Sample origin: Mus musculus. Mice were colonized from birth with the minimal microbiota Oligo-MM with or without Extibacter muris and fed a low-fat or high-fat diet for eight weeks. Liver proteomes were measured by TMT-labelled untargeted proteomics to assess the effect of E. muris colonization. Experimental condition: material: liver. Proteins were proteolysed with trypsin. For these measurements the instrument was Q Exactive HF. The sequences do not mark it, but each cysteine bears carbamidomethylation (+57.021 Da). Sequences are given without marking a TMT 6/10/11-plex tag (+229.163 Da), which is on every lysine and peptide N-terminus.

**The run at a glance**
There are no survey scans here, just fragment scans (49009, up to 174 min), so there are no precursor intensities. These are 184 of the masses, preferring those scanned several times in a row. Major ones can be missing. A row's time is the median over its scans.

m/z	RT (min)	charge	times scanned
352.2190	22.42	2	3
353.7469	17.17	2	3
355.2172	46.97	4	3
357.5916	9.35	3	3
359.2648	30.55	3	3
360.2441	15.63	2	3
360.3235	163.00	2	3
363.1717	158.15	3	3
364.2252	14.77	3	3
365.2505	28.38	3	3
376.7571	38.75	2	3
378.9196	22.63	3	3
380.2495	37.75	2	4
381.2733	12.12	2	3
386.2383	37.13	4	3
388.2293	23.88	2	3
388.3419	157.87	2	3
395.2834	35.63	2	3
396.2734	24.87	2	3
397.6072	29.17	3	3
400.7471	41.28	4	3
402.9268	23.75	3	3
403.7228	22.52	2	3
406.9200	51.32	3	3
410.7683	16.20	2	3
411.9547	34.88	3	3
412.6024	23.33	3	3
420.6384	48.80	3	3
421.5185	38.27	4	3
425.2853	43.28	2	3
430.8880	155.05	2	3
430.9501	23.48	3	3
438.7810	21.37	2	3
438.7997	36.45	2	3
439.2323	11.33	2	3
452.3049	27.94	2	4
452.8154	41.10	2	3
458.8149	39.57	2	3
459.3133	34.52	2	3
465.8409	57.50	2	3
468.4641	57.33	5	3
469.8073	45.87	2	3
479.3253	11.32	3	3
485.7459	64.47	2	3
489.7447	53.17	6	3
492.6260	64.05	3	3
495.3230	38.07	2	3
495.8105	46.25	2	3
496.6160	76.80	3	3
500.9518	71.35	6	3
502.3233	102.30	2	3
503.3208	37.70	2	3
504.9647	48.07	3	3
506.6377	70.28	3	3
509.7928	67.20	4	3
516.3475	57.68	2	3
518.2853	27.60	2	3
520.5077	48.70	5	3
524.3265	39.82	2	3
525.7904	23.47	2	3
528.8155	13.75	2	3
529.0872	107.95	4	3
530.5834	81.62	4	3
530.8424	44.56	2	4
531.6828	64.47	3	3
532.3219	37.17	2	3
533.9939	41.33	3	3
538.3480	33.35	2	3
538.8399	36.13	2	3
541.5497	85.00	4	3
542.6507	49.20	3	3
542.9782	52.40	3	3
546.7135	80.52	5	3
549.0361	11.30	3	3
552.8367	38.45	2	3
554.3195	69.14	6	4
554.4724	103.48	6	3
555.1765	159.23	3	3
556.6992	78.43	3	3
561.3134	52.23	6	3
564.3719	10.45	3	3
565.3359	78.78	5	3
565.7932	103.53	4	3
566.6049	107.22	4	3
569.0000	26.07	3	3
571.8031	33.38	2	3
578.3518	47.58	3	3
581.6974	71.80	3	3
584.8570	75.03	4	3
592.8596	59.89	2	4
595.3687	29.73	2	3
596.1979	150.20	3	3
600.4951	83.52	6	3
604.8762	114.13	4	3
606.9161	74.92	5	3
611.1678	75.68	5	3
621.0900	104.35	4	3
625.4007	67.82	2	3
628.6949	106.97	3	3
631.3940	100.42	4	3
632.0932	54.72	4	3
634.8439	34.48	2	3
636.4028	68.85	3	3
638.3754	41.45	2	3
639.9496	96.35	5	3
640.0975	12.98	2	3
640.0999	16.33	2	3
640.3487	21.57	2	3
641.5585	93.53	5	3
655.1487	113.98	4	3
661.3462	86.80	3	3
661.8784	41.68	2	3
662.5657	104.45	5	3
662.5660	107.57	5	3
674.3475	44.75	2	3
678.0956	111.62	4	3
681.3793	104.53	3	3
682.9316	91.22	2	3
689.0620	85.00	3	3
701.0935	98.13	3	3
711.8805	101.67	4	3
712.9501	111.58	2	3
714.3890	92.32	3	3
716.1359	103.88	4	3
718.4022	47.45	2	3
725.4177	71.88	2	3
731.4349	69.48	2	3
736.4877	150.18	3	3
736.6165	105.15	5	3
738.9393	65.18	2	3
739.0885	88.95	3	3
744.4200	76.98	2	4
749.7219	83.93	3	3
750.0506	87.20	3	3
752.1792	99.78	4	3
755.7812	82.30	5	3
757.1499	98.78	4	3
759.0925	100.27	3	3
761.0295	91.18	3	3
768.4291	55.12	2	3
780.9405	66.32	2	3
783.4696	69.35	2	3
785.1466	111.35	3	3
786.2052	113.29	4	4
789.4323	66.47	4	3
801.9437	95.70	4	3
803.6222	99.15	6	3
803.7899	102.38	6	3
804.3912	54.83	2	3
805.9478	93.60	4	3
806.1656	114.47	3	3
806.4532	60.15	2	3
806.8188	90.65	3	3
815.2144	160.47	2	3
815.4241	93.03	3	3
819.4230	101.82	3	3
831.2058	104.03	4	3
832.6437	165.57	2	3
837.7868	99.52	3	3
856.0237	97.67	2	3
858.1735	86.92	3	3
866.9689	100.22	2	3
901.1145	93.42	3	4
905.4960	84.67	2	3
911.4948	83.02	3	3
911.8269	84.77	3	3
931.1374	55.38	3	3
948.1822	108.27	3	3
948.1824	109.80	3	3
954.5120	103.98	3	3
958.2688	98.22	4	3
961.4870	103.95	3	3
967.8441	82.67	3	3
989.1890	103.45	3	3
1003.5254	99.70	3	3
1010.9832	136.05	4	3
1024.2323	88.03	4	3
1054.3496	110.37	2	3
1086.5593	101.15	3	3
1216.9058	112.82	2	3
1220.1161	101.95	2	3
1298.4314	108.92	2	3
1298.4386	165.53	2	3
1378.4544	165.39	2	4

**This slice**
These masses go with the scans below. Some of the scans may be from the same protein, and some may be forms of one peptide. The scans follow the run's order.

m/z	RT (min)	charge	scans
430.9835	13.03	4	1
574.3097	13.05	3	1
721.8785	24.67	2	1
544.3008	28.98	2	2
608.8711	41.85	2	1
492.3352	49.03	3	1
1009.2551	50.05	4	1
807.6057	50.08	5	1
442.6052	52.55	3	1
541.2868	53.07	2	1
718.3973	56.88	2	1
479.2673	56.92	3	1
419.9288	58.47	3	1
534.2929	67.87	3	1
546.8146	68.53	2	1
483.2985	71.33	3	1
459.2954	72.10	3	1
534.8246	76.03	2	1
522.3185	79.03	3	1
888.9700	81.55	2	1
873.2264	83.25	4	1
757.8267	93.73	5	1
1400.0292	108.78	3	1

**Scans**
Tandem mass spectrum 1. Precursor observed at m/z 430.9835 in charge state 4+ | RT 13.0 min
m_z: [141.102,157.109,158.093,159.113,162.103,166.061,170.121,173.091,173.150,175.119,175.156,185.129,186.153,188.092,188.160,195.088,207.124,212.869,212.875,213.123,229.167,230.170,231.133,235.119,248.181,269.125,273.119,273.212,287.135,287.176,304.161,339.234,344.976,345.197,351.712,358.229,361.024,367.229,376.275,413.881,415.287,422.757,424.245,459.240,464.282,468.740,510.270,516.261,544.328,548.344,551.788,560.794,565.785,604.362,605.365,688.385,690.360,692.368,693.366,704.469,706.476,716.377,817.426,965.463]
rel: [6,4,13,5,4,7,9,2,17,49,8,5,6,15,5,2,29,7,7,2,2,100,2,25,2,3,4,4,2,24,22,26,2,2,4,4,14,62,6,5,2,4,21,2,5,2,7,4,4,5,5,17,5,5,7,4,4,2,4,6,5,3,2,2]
Sequence: HPHTGDGKEER
Conf.: near certain, 99%
Peak identities: 175.12 (y1 +R) | 304.16 (y2 +E) | 424.25 (y5^2+ +GKE) | 510.27 (y7^2+ +GD) | 560.79 (y8^2+ +T) | 367.23 (b1 +H) | 464.28 (b2 +P) | 157.11 (y1-H2O) | 158.09 (y1-NH3) | 287.14 (y2-NH3) | 551.79 (y8-H2O^2+) | 339.23 (a1) | 544.33 (int(GKE)) | 230.17 (whole tag)

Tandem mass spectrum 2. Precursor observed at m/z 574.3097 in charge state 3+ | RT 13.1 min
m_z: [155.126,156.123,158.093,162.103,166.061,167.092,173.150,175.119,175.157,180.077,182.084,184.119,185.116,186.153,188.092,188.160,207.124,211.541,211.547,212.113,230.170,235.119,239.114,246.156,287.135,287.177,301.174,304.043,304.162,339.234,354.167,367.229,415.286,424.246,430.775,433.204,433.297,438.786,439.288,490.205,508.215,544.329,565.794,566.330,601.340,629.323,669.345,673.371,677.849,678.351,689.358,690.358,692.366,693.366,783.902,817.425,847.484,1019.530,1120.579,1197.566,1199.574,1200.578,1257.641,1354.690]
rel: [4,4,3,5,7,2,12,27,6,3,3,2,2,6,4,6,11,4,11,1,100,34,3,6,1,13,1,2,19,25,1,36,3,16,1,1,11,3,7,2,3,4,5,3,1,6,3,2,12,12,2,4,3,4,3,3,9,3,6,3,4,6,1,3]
The same neutral mass as scan 1, at another charge and at about the same time. Recurring here: that scan's b1, y1, y2 and y5^2+.
Sequence: HPHTGDGKEER
Conf.: near certain, 99%
Peak identities: 175.12 (y1 +R) | 304.16 (y2 +E) | 433.20 (y3 +E) | 847.48 (y5 +GK) | 424.25 (y5^2+) | 1019.53 (y7 +GD) | 1120.58 (y8 +T) | 1257.64 (y9 +H) | 629.32 (y9^2+) | 1354.69 (y10 +P) | 677.85 (y10^2+) | 367.23 (b1 +H) | 184.12 (b1^2+) | 601.34 (b3 +PH) | 301.17 (b3^2+) | 158.09 (y1-NH3) | 287.14 (y2-NH3) | 339.23 (a1) | 508.22 (int(PHTGD)) | 544.33 (int(GKE)) | 673.37 (int(GKEE)) | 230.17 (whole tag) | 678.35 (y10^2+ M+1)

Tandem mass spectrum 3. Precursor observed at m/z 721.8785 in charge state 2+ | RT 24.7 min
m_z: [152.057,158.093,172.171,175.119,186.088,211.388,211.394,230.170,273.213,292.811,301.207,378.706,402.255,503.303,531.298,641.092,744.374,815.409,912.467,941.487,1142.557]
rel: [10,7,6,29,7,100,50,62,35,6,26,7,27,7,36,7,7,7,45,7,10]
Sequence: ATEPAGAGGAAGQR
Conf.: near certain, 99%
Peak identities: 175.12 (y1 +R) | 744.37 (y9) | 815.41 (y10 +A) | 912.47 (y11 +P) | 1142.56 (y13 +TE) | 301.21 (b1 +A) | 402.26 (b2 +T) | 531.30 (b3 +E) | 941.49 (b9) | 158.09 (y1-NH3) | 273.21 (a1) | 503.30 (a3) | 186.09 (int(GQ)) | 230.17 (whole tag)

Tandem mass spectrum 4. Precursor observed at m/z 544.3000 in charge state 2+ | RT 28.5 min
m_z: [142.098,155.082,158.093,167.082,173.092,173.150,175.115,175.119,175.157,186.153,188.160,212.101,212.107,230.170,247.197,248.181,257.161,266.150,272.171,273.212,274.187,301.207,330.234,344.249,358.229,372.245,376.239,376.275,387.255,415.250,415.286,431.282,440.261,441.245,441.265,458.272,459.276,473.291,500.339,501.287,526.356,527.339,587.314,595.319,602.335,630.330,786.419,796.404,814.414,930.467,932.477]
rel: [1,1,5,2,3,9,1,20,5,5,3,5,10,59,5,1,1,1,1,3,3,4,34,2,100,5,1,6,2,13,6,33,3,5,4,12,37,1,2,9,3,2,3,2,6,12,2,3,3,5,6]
Sequence: AAEEPSVR
Conf.: near certain, 99%
Peak identities: 175.12 (y1 +R) | 274.19 (y2 +V) | 458.27 (y4 +PS) | 587.31 (y5 +E) | 301.21 (b1 +A) | 372.25 (b2 +A) | 501.29 (b3 +E) | 630.33 (b4 +E) | 814.41 (b6 +PS) | 158.09 (y1-NH3) | 257.16 (y2-NH3) | 440.26 (y4-H2O) | 441.25 (y4-NH3) | 796.40 (b6-H2O) | 273.21 (a1) | 344.25 (a2) | 473.29 (a3) | 602.34 (a4) | 786.42 (a6) | 230.17 (whole tag)

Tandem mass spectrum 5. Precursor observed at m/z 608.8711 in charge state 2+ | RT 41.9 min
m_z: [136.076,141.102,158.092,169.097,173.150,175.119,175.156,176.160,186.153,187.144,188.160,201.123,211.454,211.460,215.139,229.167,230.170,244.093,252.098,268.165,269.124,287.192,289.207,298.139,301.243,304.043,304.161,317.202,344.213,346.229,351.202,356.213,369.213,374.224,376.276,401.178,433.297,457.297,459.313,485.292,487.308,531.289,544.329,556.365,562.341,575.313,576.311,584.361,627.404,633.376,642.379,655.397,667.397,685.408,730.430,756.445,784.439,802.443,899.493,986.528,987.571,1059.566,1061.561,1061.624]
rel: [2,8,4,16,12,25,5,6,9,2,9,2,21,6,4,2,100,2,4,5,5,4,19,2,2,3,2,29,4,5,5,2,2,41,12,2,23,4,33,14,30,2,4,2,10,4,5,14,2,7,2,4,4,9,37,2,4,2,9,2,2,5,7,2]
Sequence: SGLPAEGK
Conf.: near certain, 99%
Peak identities: 376.28 (y1 +K) | 433.30 (y2 +G) | 562.34 (y3 +E) | 633.38 (y4 +A) | 730.43 (y5 +P) | 317.20 (b1 +S) | 374.22 (b2 +G) | 487.31 (b3 +L) | 584.36 (b4 +P) | 655.40 (b5 +A) | 784.44 (b6 +E) | 544.33 (y3-H2O) | 356.21 (b2-H2O) | 289.21 (a1) | 346.23 (a2) | 459.31 (a3) | 556.37 (a4) | 627.40 (a5) | 756.45 (a6) | 141.10 (int(PA-CO)) | 169.10 (int(PA)) | 268.17 (int(GLP)) | 298.14 (int(PAE)) | 230.17 (whole tag)
Probably co-isolated: SPAVTLNER, 2+, precursor 608.35. Ions: 175.12 (y1) | 304.16 (y2) | 485.29 (b3) | 531.29 (y4) | 685.41 (b5) | 802.44 (y7) | 899.49 (y8)

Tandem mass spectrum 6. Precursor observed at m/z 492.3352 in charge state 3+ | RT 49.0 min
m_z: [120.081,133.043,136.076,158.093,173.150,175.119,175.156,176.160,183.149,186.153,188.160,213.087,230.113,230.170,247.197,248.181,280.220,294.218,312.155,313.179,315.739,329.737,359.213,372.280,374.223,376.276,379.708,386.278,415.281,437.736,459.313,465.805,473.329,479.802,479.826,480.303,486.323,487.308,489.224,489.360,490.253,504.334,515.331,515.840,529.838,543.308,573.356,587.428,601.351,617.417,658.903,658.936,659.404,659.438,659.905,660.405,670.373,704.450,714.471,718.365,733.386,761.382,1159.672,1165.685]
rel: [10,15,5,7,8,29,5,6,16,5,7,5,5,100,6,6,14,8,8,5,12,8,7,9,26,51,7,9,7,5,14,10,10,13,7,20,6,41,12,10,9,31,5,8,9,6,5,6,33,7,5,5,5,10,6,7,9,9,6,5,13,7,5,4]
Sequence: KALSQLK
Conf.: very likely, 90%
Peak identities: 376.28 (y1 +K) | 489.36 (y2 +L) | 617.42 (y3 +Q) | 704.45 (y4 +S) | 587.43 (b1 +K) | 294.22 (b1^2+) | 329.74 (b2^2+ +A) | 386.28 (b3^2+ +L) | 230.17 (whole tag)

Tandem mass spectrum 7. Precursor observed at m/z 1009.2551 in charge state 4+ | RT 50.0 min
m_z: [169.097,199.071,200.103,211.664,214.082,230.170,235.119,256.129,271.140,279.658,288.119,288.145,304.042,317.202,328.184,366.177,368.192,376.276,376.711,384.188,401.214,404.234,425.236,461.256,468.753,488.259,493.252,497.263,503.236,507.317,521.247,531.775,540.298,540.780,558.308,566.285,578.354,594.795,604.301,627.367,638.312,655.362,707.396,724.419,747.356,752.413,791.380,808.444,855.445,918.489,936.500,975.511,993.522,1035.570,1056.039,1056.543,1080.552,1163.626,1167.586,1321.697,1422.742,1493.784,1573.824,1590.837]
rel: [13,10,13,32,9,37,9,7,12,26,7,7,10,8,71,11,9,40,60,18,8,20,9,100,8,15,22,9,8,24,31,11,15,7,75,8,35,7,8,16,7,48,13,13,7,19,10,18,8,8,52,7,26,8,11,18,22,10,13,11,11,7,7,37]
Sequence: SSGPPPPSGSSGSEAAAGAAAPASQHPATGTGAVQTEAMK
Conf.: near certain, 99%
Peak identities: 376.28 (y1 +K) | 507.32 (y2 +M) | 578.35 (y3 +A) | 707.40 (y4 +E) | 808.44 (y5 +T) | 468.75 (y6^2+ +Q) | 1035.57 (y7 +V) | 1163.63 (y9 +GA) | 1321.70 (y11 +GT) | 1422.74 (y12 +T) | 1493.78 (y13 +A) | 1590.84 (y14 +P) | 1056.04 (y19^2+) | 317.20 (b1 +S) | 404.23 (b2 +S) | 461.26 (b3 +G) | 558.31 (b4 +P) | 655.36 (b5 +P) | 752.41 (b6 +P) | 936.50 (b8 +PS) | 993.52 (b9 +G) | 1080.55 (b10 +S) | 1167.59 (b11 +S) | 855.45 (y15-H2O^2+) | 540.30 (b4-H2O) | 918.49 (b8-H2O) | 975.51 (b9-H2O) | 627.37 (a5) | 724.42 (a6) | 169.10 (int(AP)) | 200.10 (int(AAG)) | 235.12 (int(HP)) | 256.13 (int(PAS)) | 271.14 (int(AAAG)) | 288.12 (int(SEA)) | 384.19 (int(PASQ)) | 521.25 (int(PASQH)) | 230.17 (whole tag) | 1056.54 (y19^2+ M+1)

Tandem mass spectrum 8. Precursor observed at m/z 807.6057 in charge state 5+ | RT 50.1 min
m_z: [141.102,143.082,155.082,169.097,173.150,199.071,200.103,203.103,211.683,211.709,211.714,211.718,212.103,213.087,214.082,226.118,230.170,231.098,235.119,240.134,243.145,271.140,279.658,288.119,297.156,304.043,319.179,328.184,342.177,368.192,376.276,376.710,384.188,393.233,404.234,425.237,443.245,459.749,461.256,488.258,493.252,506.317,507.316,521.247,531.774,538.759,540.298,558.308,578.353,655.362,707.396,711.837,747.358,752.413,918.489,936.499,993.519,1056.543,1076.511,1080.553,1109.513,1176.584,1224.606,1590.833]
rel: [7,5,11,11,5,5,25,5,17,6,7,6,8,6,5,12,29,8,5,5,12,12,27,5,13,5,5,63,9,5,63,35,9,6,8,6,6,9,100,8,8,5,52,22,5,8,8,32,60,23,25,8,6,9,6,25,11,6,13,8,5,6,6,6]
Same neutral mass as scan 7, at another charge and at about the same time. The peaks in common include that scan's b8, b9, b10, y1, y2, y3, y4 and y14.
Sequence: SSGPPPPSGSSGSEAAAGAAAPASQHPATGTGAVQTEAMK
Conf.: very likely, 90%
Peak identities: 376.28 (y1 +K) | 507.32 (y2 +M) | 578.35 (y3 +A) | 707.40 (y4 +E) | 1590.83 (y14) | 404.23 (b2 +SS) | 461.26 (b3 +G) | 558.31 (b4 +P) | 655.36 (b5 +P) | 752.41 (b6 +P) | 936.50 (b8 +PS) | 993.52 (b9 +G) | 1080.55 (b10 +S) | 1224.61 (b12 +SG) | 459.75 (y6-H2O^2+) | 443.25 (b3-H2O) | 540.30 (b4-H2O) | 918.49 (b8-H2O) | 141.10 (int(AP-CO)) | 143.08 (int(AA)) | 155.08 (int(GP)) | 169.10 (int(AP)) | 200.10 (int(AAG)) | 203.10 (int(TE-CO)) | 213.09 (int(TE-H2O)) | 231.10 (int(TE)) | 235.12 (int(HP)) | 240.13 (int(AAP)) | 271.14 (int(AAAG)) | 288.12 (int(SEA)) | 384.19 (int(PASQ)) | 521.25 (int(PASQH)) | 230.17 (whole tag)

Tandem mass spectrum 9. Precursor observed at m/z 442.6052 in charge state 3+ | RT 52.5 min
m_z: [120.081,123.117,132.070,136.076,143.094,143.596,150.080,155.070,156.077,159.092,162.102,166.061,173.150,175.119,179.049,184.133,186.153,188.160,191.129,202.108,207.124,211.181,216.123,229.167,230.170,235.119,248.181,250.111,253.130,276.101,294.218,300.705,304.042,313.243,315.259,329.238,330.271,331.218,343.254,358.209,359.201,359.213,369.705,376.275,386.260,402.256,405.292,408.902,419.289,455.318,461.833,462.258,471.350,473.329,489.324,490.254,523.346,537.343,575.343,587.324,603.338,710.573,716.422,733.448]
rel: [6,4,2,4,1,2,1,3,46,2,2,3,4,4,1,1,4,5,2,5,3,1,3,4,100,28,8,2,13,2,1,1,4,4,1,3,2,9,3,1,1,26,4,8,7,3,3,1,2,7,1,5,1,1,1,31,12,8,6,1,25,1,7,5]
Sequence: EMLLKPH
Conf.: near certain, 99%
Peak identities: 156.08 (y1 +H) | 253.13 (y2 +P) | 359.21 (b1 +E) | 490.25 (b2 +M) | 603.34 (b3 +L) | 716.42 (b4 +L) | 537.34 (b5^2+ +K) | 235.12 (y2-H2O) | 331.22 (a1) | 462.26 (a2) | 575.34 (a3) | 230.17 (whole tag)

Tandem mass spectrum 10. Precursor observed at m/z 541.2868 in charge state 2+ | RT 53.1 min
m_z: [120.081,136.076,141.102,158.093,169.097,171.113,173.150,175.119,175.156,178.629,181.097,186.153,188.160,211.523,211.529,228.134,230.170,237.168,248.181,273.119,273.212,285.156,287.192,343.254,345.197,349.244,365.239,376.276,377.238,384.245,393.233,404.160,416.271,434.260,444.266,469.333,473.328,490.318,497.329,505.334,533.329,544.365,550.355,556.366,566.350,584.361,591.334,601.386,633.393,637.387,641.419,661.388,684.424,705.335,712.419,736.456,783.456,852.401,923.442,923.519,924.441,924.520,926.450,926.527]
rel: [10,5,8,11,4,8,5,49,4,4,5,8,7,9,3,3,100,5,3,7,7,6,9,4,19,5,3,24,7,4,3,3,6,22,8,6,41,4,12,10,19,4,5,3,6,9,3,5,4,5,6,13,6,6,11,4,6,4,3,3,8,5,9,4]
Sequence: FGVQMDR
Conf.: near certain, 98%
Peak identities: 175.12 (y1 +R) | 705.34 (y6) | 377.24 (b1 +F) | 434.26 (b2 +G) | 533.33 (b3 +V) | 661.39 (b4 +Q) | 158.09 (y1-NH3) | 273.12 (y2-NH3) | 404.16 (y3-NH3) | 349.24 (a1) | 505.33 (a3) | 633.39 (a4) | 285.16 (int(GVQ)) | 120.08 (imm(F)) | 230.17 (whole tag)

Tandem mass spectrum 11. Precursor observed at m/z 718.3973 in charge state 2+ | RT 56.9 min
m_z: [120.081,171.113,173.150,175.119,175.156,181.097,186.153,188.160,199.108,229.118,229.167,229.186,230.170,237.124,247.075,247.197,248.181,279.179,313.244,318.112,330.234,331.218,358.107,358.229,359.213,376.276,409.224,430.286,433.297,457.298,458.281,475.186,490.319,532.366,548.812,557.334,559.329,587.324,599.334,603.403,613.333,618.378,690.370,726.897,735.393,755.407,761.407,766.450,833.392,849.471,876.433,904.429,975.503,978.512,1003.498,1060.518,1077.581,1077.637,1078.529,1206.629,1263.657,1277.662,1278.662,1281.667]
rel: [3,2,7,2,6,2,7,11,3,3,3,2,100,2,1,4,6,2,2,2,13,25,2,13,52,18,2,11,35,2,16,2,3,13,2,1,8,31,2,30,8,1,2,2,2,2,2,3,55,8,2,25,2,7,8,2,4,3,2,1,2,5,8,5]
Sequence: EVEMDAVGK
Conf.: near certain, 99%
Peak identities: 376.28 (y1 +K) | 433.30 (y2 +G) | 532.37 (y3 +V) | 603.40 (y4 +A) | 849.47 (y6 +MD) | 978.51 (y7 +E) | 1077.58 (y8 +V) | 359.21 (b1 +E) | 458.28 (b2 +V) | 587.32 (b3 +E) | 833.39 (b5 +MD) | 904.43 (b6 +A) | 1003.50 (b7 +V) | 1060.52 (b8 +G) | 331.22 (a1) | 430.29 (a2) | 559.33 (a3) | 876.43 (a6) | 975.50 (a7) | 171.11 (int(AV)) | 229.12 (int(VE)) | 247.08 (int(MD)) | 318.11 (int(MDA)) | 475.19 (int(VEMD)) | 230.17 (whole tag)

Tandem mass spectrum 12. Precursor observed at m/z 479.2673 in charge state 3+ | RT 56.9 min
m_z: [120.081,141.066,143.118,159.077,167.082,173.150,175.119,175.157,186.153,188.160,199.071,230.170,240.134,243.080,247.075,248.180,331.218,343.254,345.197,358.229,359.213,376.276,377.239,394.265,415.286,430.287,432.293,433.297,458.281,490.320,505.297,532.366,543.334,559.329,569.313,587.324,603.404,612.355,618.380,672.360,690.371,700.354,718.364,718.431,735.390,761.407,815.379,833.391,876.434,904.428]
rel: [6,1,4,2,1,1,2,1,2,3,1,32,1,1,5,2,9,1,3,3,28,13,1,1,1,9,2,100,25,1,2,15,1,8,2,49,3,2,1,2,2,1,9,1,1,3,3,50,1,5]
Same neutral mass as scan 11, in a different charge state and at about the same time. Recurring here: that scan's b2, b3, b5, b6, y1, y2, y3 and y4.
Sequence: EVEMDAVGK
Conf.: near certain, 99%
Peak identities: 376.28 (y1 +K) | 433.30 (y2 +G) | 532.37 (y3 +V) | 603.40 (y4 +A) | 718.43 (y5 +D) | 359.21 (b1 +E) | 458.28 (b2 +V) | 587.32 (b3 +E) | 718.36 (b4 +M) | 833.39 (b5 +D) | 904.43 (b6 +A) | 415.29 (y2-H2O) | 569.31 (b3-H2O) | 700.35 (b4-H2O) | 815.38 (b5-H2O) | 331.22 (a1) | 430.29 (a2) | 559.33 (a3) | 690.37 (a4) | 876.43 (a6) | 247.08 (int(MD)) | 230.17 (whole tag)

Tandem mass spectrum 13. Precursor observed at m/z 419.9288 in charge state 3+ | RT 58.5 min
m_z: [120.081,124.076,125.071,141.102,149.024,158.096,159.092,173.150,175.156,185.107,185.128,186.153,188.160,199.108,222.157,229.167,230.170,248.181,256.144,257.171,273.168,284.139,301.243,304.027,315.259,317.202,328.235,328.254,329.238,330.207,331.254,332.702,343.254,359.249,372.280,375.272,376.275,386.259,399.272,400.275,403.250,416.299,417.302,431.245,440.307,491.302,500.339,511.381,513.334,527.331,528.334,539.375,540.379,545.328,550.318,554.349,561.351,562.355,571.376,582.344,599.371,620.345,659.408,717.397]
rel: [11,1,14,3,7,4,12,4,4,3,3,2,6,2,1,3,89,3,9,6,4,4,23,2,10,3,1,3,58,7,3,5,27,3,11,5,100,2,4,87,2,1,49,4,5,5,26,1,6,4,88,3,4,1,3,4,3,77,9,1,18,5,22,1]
Sequence: VAQAPWK
Conf.: near certain, 99%
Peak identities: 376.28 (y1 +K) | 562.36 (y2 +W) | 659.41 (y3 +P) | 330.21 (y3^2+) | 329.24 (b1 +V) | 400.28 (b2 +A) | 528.33 (b3 +Q) | 599.37 (b4 +A) | 359.25 (y1-NH3) | 545.33 (y2-NH3) | 273.17 (y2-NH3^2+) | 582.34 (b4-NH3) | 301.24 (a1) | 372.28 (a2) | 500.34 (a3) | 571.38 (a4) | 256.14 (int(PW-CO)) | 284.14 (int(PW)) | 159.09 (imm(W)) | 230.17 (whole tag)

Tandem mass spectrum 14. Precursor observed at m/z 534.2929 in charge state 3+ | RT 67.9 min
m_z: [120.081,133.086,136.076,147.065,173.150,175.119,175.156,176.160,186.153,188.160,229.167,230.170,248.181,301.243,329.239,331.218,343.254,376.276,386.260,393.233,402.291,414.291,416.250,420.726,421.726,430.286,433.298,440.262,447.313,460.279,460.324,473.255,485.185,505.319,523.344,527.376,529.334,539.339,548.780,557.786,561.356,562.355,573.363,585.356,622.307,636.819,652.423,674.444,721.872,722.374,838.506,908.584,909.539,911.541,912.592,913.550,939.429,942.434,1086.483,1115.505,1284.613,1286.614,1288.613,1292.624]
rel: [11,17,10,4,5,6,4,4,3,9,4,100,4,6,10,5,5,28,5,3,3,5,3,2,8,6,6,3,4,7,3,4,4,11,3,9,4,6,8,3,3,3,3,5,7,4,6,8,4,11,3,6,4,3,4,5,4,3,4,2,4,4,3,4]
Sequence: VMIGESIDEK with a sodium ion in place of a proton (+21.982 Da) (unlocalised)
Conf.: very likely, 90%
Peak identities: 376.28 (y1 +K) | 505.32 (y2 +E) | 636.82 (y9^2+) | 329.24 (b1 +V) | 460.28 (b2 +M) | 573.36 (b3 +I) | 301.24 (a1) | 230.17 (whole tag)

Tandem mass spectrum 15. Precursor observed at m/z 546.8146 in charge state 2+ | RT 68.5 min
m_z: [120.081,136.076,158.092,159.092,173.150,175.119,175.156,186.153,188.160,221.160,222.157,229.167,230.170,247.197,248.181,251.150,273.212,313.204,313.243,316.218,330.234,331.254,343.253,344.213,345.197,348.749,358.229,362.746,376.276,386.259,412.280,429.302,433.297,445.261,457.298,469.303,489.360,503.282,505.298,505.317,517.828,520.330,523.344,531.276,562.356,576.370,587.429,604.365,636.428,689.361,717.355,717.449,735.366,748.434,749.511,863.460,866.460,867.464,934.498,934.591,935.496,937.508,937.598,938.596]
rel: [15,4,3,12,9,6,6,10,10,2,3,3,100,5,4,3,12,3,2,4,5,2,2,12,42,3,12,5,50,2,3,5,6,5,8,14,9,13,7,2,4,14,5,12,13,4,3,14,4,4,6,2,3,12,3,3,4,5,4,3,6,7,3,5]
Sequence: unknown

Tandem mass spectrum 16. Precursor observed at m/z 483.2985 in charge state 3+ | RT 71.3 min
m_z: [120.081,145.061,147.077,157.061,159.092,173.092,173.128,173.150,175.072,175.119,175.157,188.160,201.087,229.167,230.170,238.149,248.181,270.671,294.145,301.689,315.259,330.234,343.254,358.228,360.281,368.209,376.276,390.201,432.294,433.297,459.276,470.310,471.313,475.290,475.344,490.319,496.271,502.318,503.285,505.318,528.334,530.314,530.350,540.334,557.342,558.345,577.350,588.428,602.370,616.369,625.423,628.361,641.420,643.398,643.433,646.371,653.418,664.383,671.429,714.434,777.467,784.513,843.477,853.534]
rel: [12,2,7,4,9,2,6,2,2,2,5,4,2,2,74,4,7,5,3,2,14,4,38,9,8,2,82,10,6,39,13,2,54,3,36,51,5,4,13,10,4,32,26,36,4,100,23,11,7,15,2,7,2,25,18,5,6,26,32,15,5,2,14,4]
Sequence: IQSILSSGGK
Conf.: very likely, 90%
Peak identities: 376.28 (y1 +K) | 433.30 (y2 +G) | 490.32 (y3 +G) | 577.35 (y4 +S) | 664.38 (y5 +S) | 777.47 (y6 +L) | 343.25 (b1 +I) | 471.31 (b2 +Q) | 558.35 (b3 +S) | 671.43 (b4 +I) | 784.51 (b5 +L) | 646.37 (y5-H2O) | 540.33 (b3-H2O) | 653.42 (b4-H2O) | 853.53 (b6-H2O) | 315.26 (a1) | 530.35 (a3) | 643.43 (a4) | 145.06 (int(SG)) | 147.08 (int(SS-CO)) | 157.06 (int(SS-H2O)) | 175.07 (int(SS)) | 230.17 (whole tag)

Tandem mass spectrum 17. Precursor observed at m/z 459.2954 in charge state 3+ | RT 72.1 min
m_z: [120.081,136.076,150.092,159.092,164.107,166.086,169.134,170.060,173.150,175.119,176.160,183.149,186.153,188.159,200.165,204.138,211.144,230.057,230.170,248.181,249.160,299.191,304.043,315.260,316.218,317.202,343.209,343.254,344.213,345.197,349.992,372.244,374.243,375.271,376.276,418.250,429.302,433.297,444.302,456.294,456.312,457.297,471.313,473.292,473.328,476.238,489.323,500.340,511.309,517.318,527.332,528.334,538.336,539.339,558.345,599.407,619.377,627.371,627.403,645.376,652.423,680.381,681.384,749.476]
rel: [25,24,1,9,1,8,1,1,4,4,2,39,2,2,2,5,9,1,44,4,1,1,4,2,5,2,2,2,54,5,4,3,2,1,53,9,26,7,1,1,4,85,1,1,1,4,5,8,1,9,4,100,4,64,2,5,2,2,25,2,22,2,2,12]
Sequence: NLAVPLYK
Conf.: near certain, 99%
Peak identities: 376.28 (y1 +K) | 539.34 (y2 +Y) | 652.42 (y3 +L) | 749.48 (y4 +P) | 344.21 (b1 +N) | 457.30 (b2 +L) | 528.33 (b3 +A) | 627.40 (b4 +V) | 511.31 (b3-NH3) | 316.22 (a1) | 429.30 (a2) | 500.34 (a3) | 599.41 (a4) | 183.15 (int(PL-CO)) | 211.14 (int(PL)) | 136.08 (imm(Y)) | 230.17 (whole tag)

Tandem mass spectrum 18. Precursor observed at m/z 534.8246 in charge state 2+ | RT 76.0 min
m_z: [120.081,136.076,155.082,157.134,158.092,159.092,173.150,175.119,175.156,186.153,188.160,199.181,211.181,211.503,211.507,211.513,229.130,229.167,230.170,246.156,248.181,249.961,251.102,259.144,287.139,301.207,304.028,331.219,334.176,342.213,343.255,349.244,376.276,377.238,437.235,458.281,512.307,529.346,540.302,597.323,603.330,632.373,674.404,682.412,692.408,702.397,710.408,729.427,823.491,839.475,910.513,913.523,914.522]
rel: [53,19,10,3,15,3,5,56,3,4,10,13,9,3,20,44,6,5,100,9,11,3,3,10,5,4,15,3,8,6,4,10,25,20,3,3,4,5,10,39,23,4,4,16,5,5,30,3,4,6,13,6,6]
Sequence: FYGLLAR
Conf.: near certain, 99%
Peak identities: 175.12 (y1 +R) | 246.16 (y2 +A) | 529.35 (y5 +GLL) | 692.41 (y6 +Y) | 377.24 (b1 +F) | 540.30 (b2 +Y) | 597.32 (b3 +G) | 710.41 (b4 +L) | 823.49 (b5 +L) | 158.09 (y1-NH3) | 229.13 (y2-NH3) | 342.21 (y3-NH3) | 349.24 (a1) | 512.31 (a2) | 682.41 (a4) | 334.18 (int(YGL)) | 120.08 (imm(F)) | 136.08 (imm(Y)) | 230.17 (whole tag)

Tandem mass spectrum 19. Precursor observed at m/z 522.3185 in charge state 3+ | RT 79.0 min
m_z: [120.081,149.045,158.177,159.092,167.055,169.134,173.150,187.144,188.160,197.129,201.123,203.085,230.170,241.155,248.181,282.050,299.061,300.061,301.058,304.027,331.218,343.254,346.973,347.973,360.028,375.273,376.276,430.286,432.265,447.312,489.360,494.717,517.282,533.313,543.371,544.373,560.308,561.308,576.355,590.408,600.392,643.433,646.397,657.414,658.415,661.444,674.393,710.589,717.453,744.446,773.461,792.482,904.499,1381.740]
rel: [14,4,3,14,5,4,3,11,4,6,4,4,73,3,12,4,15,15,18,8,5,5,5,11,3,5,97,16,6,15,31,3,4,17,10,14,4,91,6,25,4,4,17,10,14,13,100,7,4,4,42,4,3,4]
Sequence: TTELVMATLK
Conf.: near certain, 99%
Peak identities: 376.28 (y1 +K) | 489.36 (y2 +L) | 590.41 (y3 +T) | 661.44 (y4 +A) | 792.48 (y5 +M) | 331.22 (b1 +T) | 432.27 (b2 +T) | 561.31 (b3 +E) | 674.39 (b4 +L) | 773.46 (b5 +V) | 904.50 (b6 +M) | 643.43 (y4-H2O) | 533.31 (a3) | 646.40 (a4) | 203.09 (int(MA)) | 230.17 (whole tag)

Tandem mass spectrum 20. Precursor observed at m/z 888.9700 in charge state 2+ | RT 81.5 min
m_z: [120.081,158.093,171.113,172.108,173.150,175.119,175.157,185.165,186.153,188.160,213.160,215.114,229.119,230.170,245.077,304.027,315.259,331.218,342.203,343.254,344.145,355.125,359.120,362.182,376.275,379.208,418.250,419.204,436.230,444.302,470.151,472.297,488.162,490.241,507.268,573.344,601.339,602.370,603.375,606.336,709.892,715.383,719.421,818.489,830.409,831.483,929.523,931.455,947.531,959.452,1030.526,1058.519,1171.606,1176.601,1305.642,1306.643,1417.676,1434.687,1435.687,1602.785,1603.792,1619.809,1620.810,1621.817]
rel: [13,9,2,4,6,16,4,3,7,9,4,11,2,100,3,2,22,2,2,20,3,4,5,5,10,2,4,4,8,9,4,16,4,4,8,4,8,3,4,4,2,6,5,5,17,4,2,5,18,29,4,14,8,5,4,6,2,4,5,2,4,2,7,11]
Sequence: IEENDEVLVAGFGR
Conf.: near certain, 99%
Peak identities: 175.12 (y1 +R) | 379.21 (y3 +FG) | 436.23 (y4 +G) | 507.27 (y5 +A) | 606.34 (y6 +V) | 719.42 (y7 +L) | 818.49 (y8 +V) | 947.53 (y9 +E) | 1176.60 (y11 +ND) | 1305.64 (y12 +E) | 1434.69 (y13 +E) | 343.25 (b1 +I) | 472.30 (b2 +E) | 601.34 (b3 +E) | 715.38 (b4 +N) | 830.41 (b5 +D) | 959.45 (b6 +E) | 1058.52 (b7 +V) | 1171.61 (b8 +L) | 158.09 (y1-NH3) | 215.11 (y2-NH3) | 362.18 (y3-NH3) | 419.20 (y4-NH3) | 490.24 (y5-NH3) | 929.52 (y9-H2O) | 315.26 (a1) | 444.30 (a2) | 573.34 (a3) | 931.46 (a6) | 1030.53 (a7) | 171.11 (int(VA)) | 185.17 (int(VL-CO)) | 213.16 (int(VL)) | 229.12 (int(EV)) | 245.08 (int(DE)) | 342.20 (int(EVL)) | 344.15 (int(DEV)) | 359.12 (int(END)) | 488.16 (int(EEND)) | 120.08 (imm(F)) | 230.17 (whole tag) | 1306.64 (y12 M+1) | 1435.69 (y13 M+1)

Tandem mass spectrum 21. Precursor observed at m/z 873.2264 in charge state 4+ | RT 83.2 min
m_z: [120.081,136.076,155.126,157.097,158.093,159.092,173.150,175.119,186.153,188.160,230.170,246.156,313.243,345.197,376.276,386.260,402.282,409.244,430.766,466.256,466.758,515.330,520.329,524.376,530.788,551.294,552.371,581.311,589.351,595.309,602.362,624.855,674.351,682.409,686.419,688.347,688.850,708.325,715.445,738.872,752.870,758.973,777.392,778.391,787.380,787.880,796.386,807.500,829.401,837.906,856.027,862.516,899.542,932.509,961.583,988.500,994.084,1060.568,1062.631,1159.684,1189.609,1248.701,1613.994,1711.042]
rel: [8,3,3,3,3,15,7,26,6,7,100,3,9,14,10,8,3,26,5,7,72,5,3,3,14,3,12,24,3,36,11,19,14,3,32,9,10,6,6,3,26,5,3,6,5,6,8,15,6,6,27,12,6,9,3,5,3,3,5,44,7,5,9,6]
Sequence: DKDDQEWESTSPPKPTVFISGVIAR
Conf.: near certain, 99%
Peak identities: 175.12 (y1 +R) | 246.16 (y2 +A) | 515.33 (y5 +GVI) | 602.36 (y6 +S) | 715.45 (y7 +I) | 862.52 (y8 +F) | 961.58 (y9 +V) | 1062.63 (y10 +T) | 1159.68 (y11 +P) | 758.97 (y12^2+ +K) | 1613.99 (y13 +P) | 807.50 (y13^2+) | 1711.04 (y14 +P) | 856.03 (y14^2+) | 899.54 (y15^2+ +S) | 345.20 (b1 +D) | 409.24 (b3^2+ +KD) | 932.51 (b4 +D) | 466.76 (b4^2+) | 1060.57 (b5 +Q) | 530.79 (b5^2+) | 1189.61 (b6 +E) | 595.31 (b6^2+) | 688.35 (b7^2+ +W) | 752.87 (b8^2+ +E) | 796.39 (b9^2+ +S) | 158.09 (y1-NH3) | 787.38 (b9-H2O^2+) | 837.91 (b10-H2O^2+) | 157.10 (int(GV)) | 552.37 (int(PPK)) | 120.08 (imm(F)) | 159.09 (imm(W)) | 230.17 (whole tag) | 688.85 (b7^2+ M+1) | 787.88 (b9-H2O^2+ M+1)

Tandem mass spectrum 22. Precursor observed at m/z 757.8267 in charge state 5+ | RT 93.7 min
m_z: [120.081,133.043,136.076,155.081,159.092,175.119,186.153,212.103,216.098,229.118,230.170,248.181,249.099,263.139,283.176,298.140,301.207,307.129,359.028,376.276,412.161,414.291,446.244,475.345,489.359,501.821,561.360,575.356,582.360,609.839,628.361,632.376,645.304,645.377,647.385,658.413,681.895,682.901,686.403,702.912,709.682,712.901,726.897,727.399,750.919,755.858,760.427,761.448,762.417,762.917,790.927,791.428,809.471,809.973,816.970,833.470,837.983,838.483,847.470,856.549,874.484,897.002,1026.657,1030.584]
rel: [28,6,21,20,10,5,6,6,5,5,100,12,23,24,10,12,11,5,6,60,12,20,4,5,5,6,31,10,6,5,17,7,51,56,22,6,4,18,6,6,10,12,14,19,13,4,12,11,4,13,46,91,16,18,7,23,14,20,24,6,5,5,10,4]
Sequence: ALFPVVLGHECAGIVESVGPGVTNFKPGDK via the M+3 peak
Conf.: near certain, 99%
Peak identities: 376.28 (y1 +K) | 645.38 (y4 +PGD) | 501.82 (y5^2+ +K) | 575.36 (y6^2+ +F) | 632.38 (y7^2+ +N) | 682.90 (y8^2+ +T) | 809.47 (y11^2+ +PGV) | 837.98 (y12^2+ +G) | 301.21 (b1 +A) | 414.29 (b2 +L) | 561.36 (b3 +F) | 658.41 (b4 +P) | 856.55 (b6 +VV) | 1026.66 (b8 +LG) | 582.36 (b9^2+ +H) | 726.90 (b11^2+ +EC) | 762.42 (b12^2+ +A) | 790.93 (b13^2+ +G) | 847.47 (b14^2+ +I) | 897.00 (b15^2+ +V) | 212.10 (int(GPG)) | 120.08 (imm(F)) | 133.04 (imm(C(cam))) | 230.17 (whole tag) | 727.40 (b11^2+ M+1) | 762.92 (b12^2+ M+1) | 791.43 (b13^2+ M+1) | 809.97 (y11^2+ M+1) | 838.48 (y12^2+ M+1)

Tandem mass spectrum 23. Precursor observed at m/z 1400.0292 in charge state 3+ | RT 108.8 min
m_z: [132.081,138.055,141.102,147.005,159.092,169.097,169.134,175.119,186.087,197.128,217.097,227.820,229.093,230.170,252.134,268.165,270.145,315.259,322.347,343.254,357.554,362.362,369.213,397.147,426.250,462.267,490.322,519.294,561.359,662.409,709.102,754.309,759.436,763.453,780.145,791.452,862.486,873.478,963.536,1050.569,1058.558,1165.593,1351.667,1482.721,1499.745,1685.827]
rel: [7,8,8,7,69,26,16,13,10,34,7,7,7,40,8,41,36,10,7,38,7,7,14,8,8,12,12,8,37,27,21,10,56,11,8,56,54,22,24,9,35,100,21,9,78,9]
Sequence: LFATEATSDWLNANNVPATPVAWPSQEGQNPSLSSIR
Conf.: very likely, 90%
Peak identities: 175.12 (y1 +R) | 462.27 (y4 +SSI) | 759.44 (y7 +PSL) | 873.48 (y8 +N) | 1058.56 (y10 +GQ) | 1499.75 (y14) | 1685.83 (y15 +W) | 343.25 (b1 +L) | 490.32 (b2 +F) | 561.36 (b3 +A) | 662.41 (b4 +T) | 791.45 (b5 +E) | 862.49 (b6 +A) | 963.54 (b7 +T) | 1050.57 (b8 +S) | 1165.59 (b9 +D) | 1351.67 (b10 +W) | 1482.72 (y14-NH3) | 315.26 (a1) | 763.45 (a5) | 141.10 (int(PA-CO)) | 169.10 (int(PA)) | 169.13 (int(VP-CO)) | 186.09 (int(NA)) | 197.13 (int(VP)) | 229.09 (int(NN)) | 252.13 (int(PAT-H2O)) | 268.17 (int(VPA)) | 270.15 (int(PAT)) | 369.21 (int(VPAT)) | 159.09 (imm(W)) | 230.17 (whole tag)

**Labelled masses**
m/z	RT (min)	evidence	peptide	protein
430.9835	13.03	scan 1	HPHTGDGKEER	Dap
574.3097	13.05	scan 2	HPHTGDGKEER	Dap
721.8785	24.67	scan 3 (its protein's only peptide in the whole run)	ATEPAGAGGAAGQR	Slc35a3 (rests on one peptide)
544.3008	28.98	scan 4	AAEEPSVR	Spr
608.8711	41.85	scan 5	SGLPAEGK	Bcl2l13
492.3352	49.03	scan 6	KALSQLK	Glyctk
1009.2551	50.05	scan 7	SSGPPPPSGSSGSEAAAGAAAPASQHPATGTGAVQTEAMK	Caprin1
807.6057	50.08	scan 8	SSGPPPPSGSSGSEAAAGAAAPASQHPATGTGAVQTEAMK	Caprin1
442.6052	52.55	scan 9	EMLLKPH	Glyctk
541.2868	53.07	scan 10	FGVQMDR	Cttn
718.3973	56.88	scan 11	EVEMDAVGK	Cps1
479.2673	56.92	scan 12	EVEMDAVGK	Cps1
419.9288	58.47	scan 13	VAQAPWK	Cps1
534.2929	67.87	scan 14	VMIGESIDEK plus a sodium ion in place of a proton (+21.982 Da), site not determined	Cps1
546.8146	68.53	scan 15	unassigned	-
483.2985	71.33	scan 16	IQSILSSGGK	Gm2a
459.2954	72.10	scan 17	NLAVPLYK	Cps1
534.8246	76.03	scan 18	FYGLLAR	Glyctk
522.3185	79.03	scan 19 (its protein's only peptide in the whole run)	TTELVMATLK	Uqcc3 (rests on one peptide)
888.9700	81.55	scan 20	IEENDEVLVAGFGR	Rps23
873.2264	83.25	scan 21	DKDDQEWESTSPPKPTVFISGVIAR	Dap
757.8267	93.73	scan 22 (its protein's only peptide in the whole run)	ALFPVVLGHECAGIVESVGPGVTNFKPGDK via the M+3 peak	Adh4 (rests on one peptide)
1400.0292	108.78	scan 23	LFATEATSDWLNANNVPATPVAWPSQEGQNPSLSSIR	Cps1

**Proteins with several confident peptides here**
- Scans 1, 2 and 21: 2 peptides of Death-associated protein 1 (Dap, Q91XC8). These scans cover residues 30-65 of its 102 residues.
- Scans 6, 9 and 18: 3 peptides of Glycerate kinase (Glyctk, Q8QZY2). These scans cover residues 127-133, 217-223 and 347-353 of its 523 residues.
- Scans 11, 12, 13, 14, 17 and 23: 5 peptides of Carbamoyl-phosphate synthase [ammonia], mitochondrial (Cps1, Q8C196). These scans cover residues 1063-1070, 1101-1107, 1175-1183, 1282-1291 and 1388-1424 of its 1500 residues.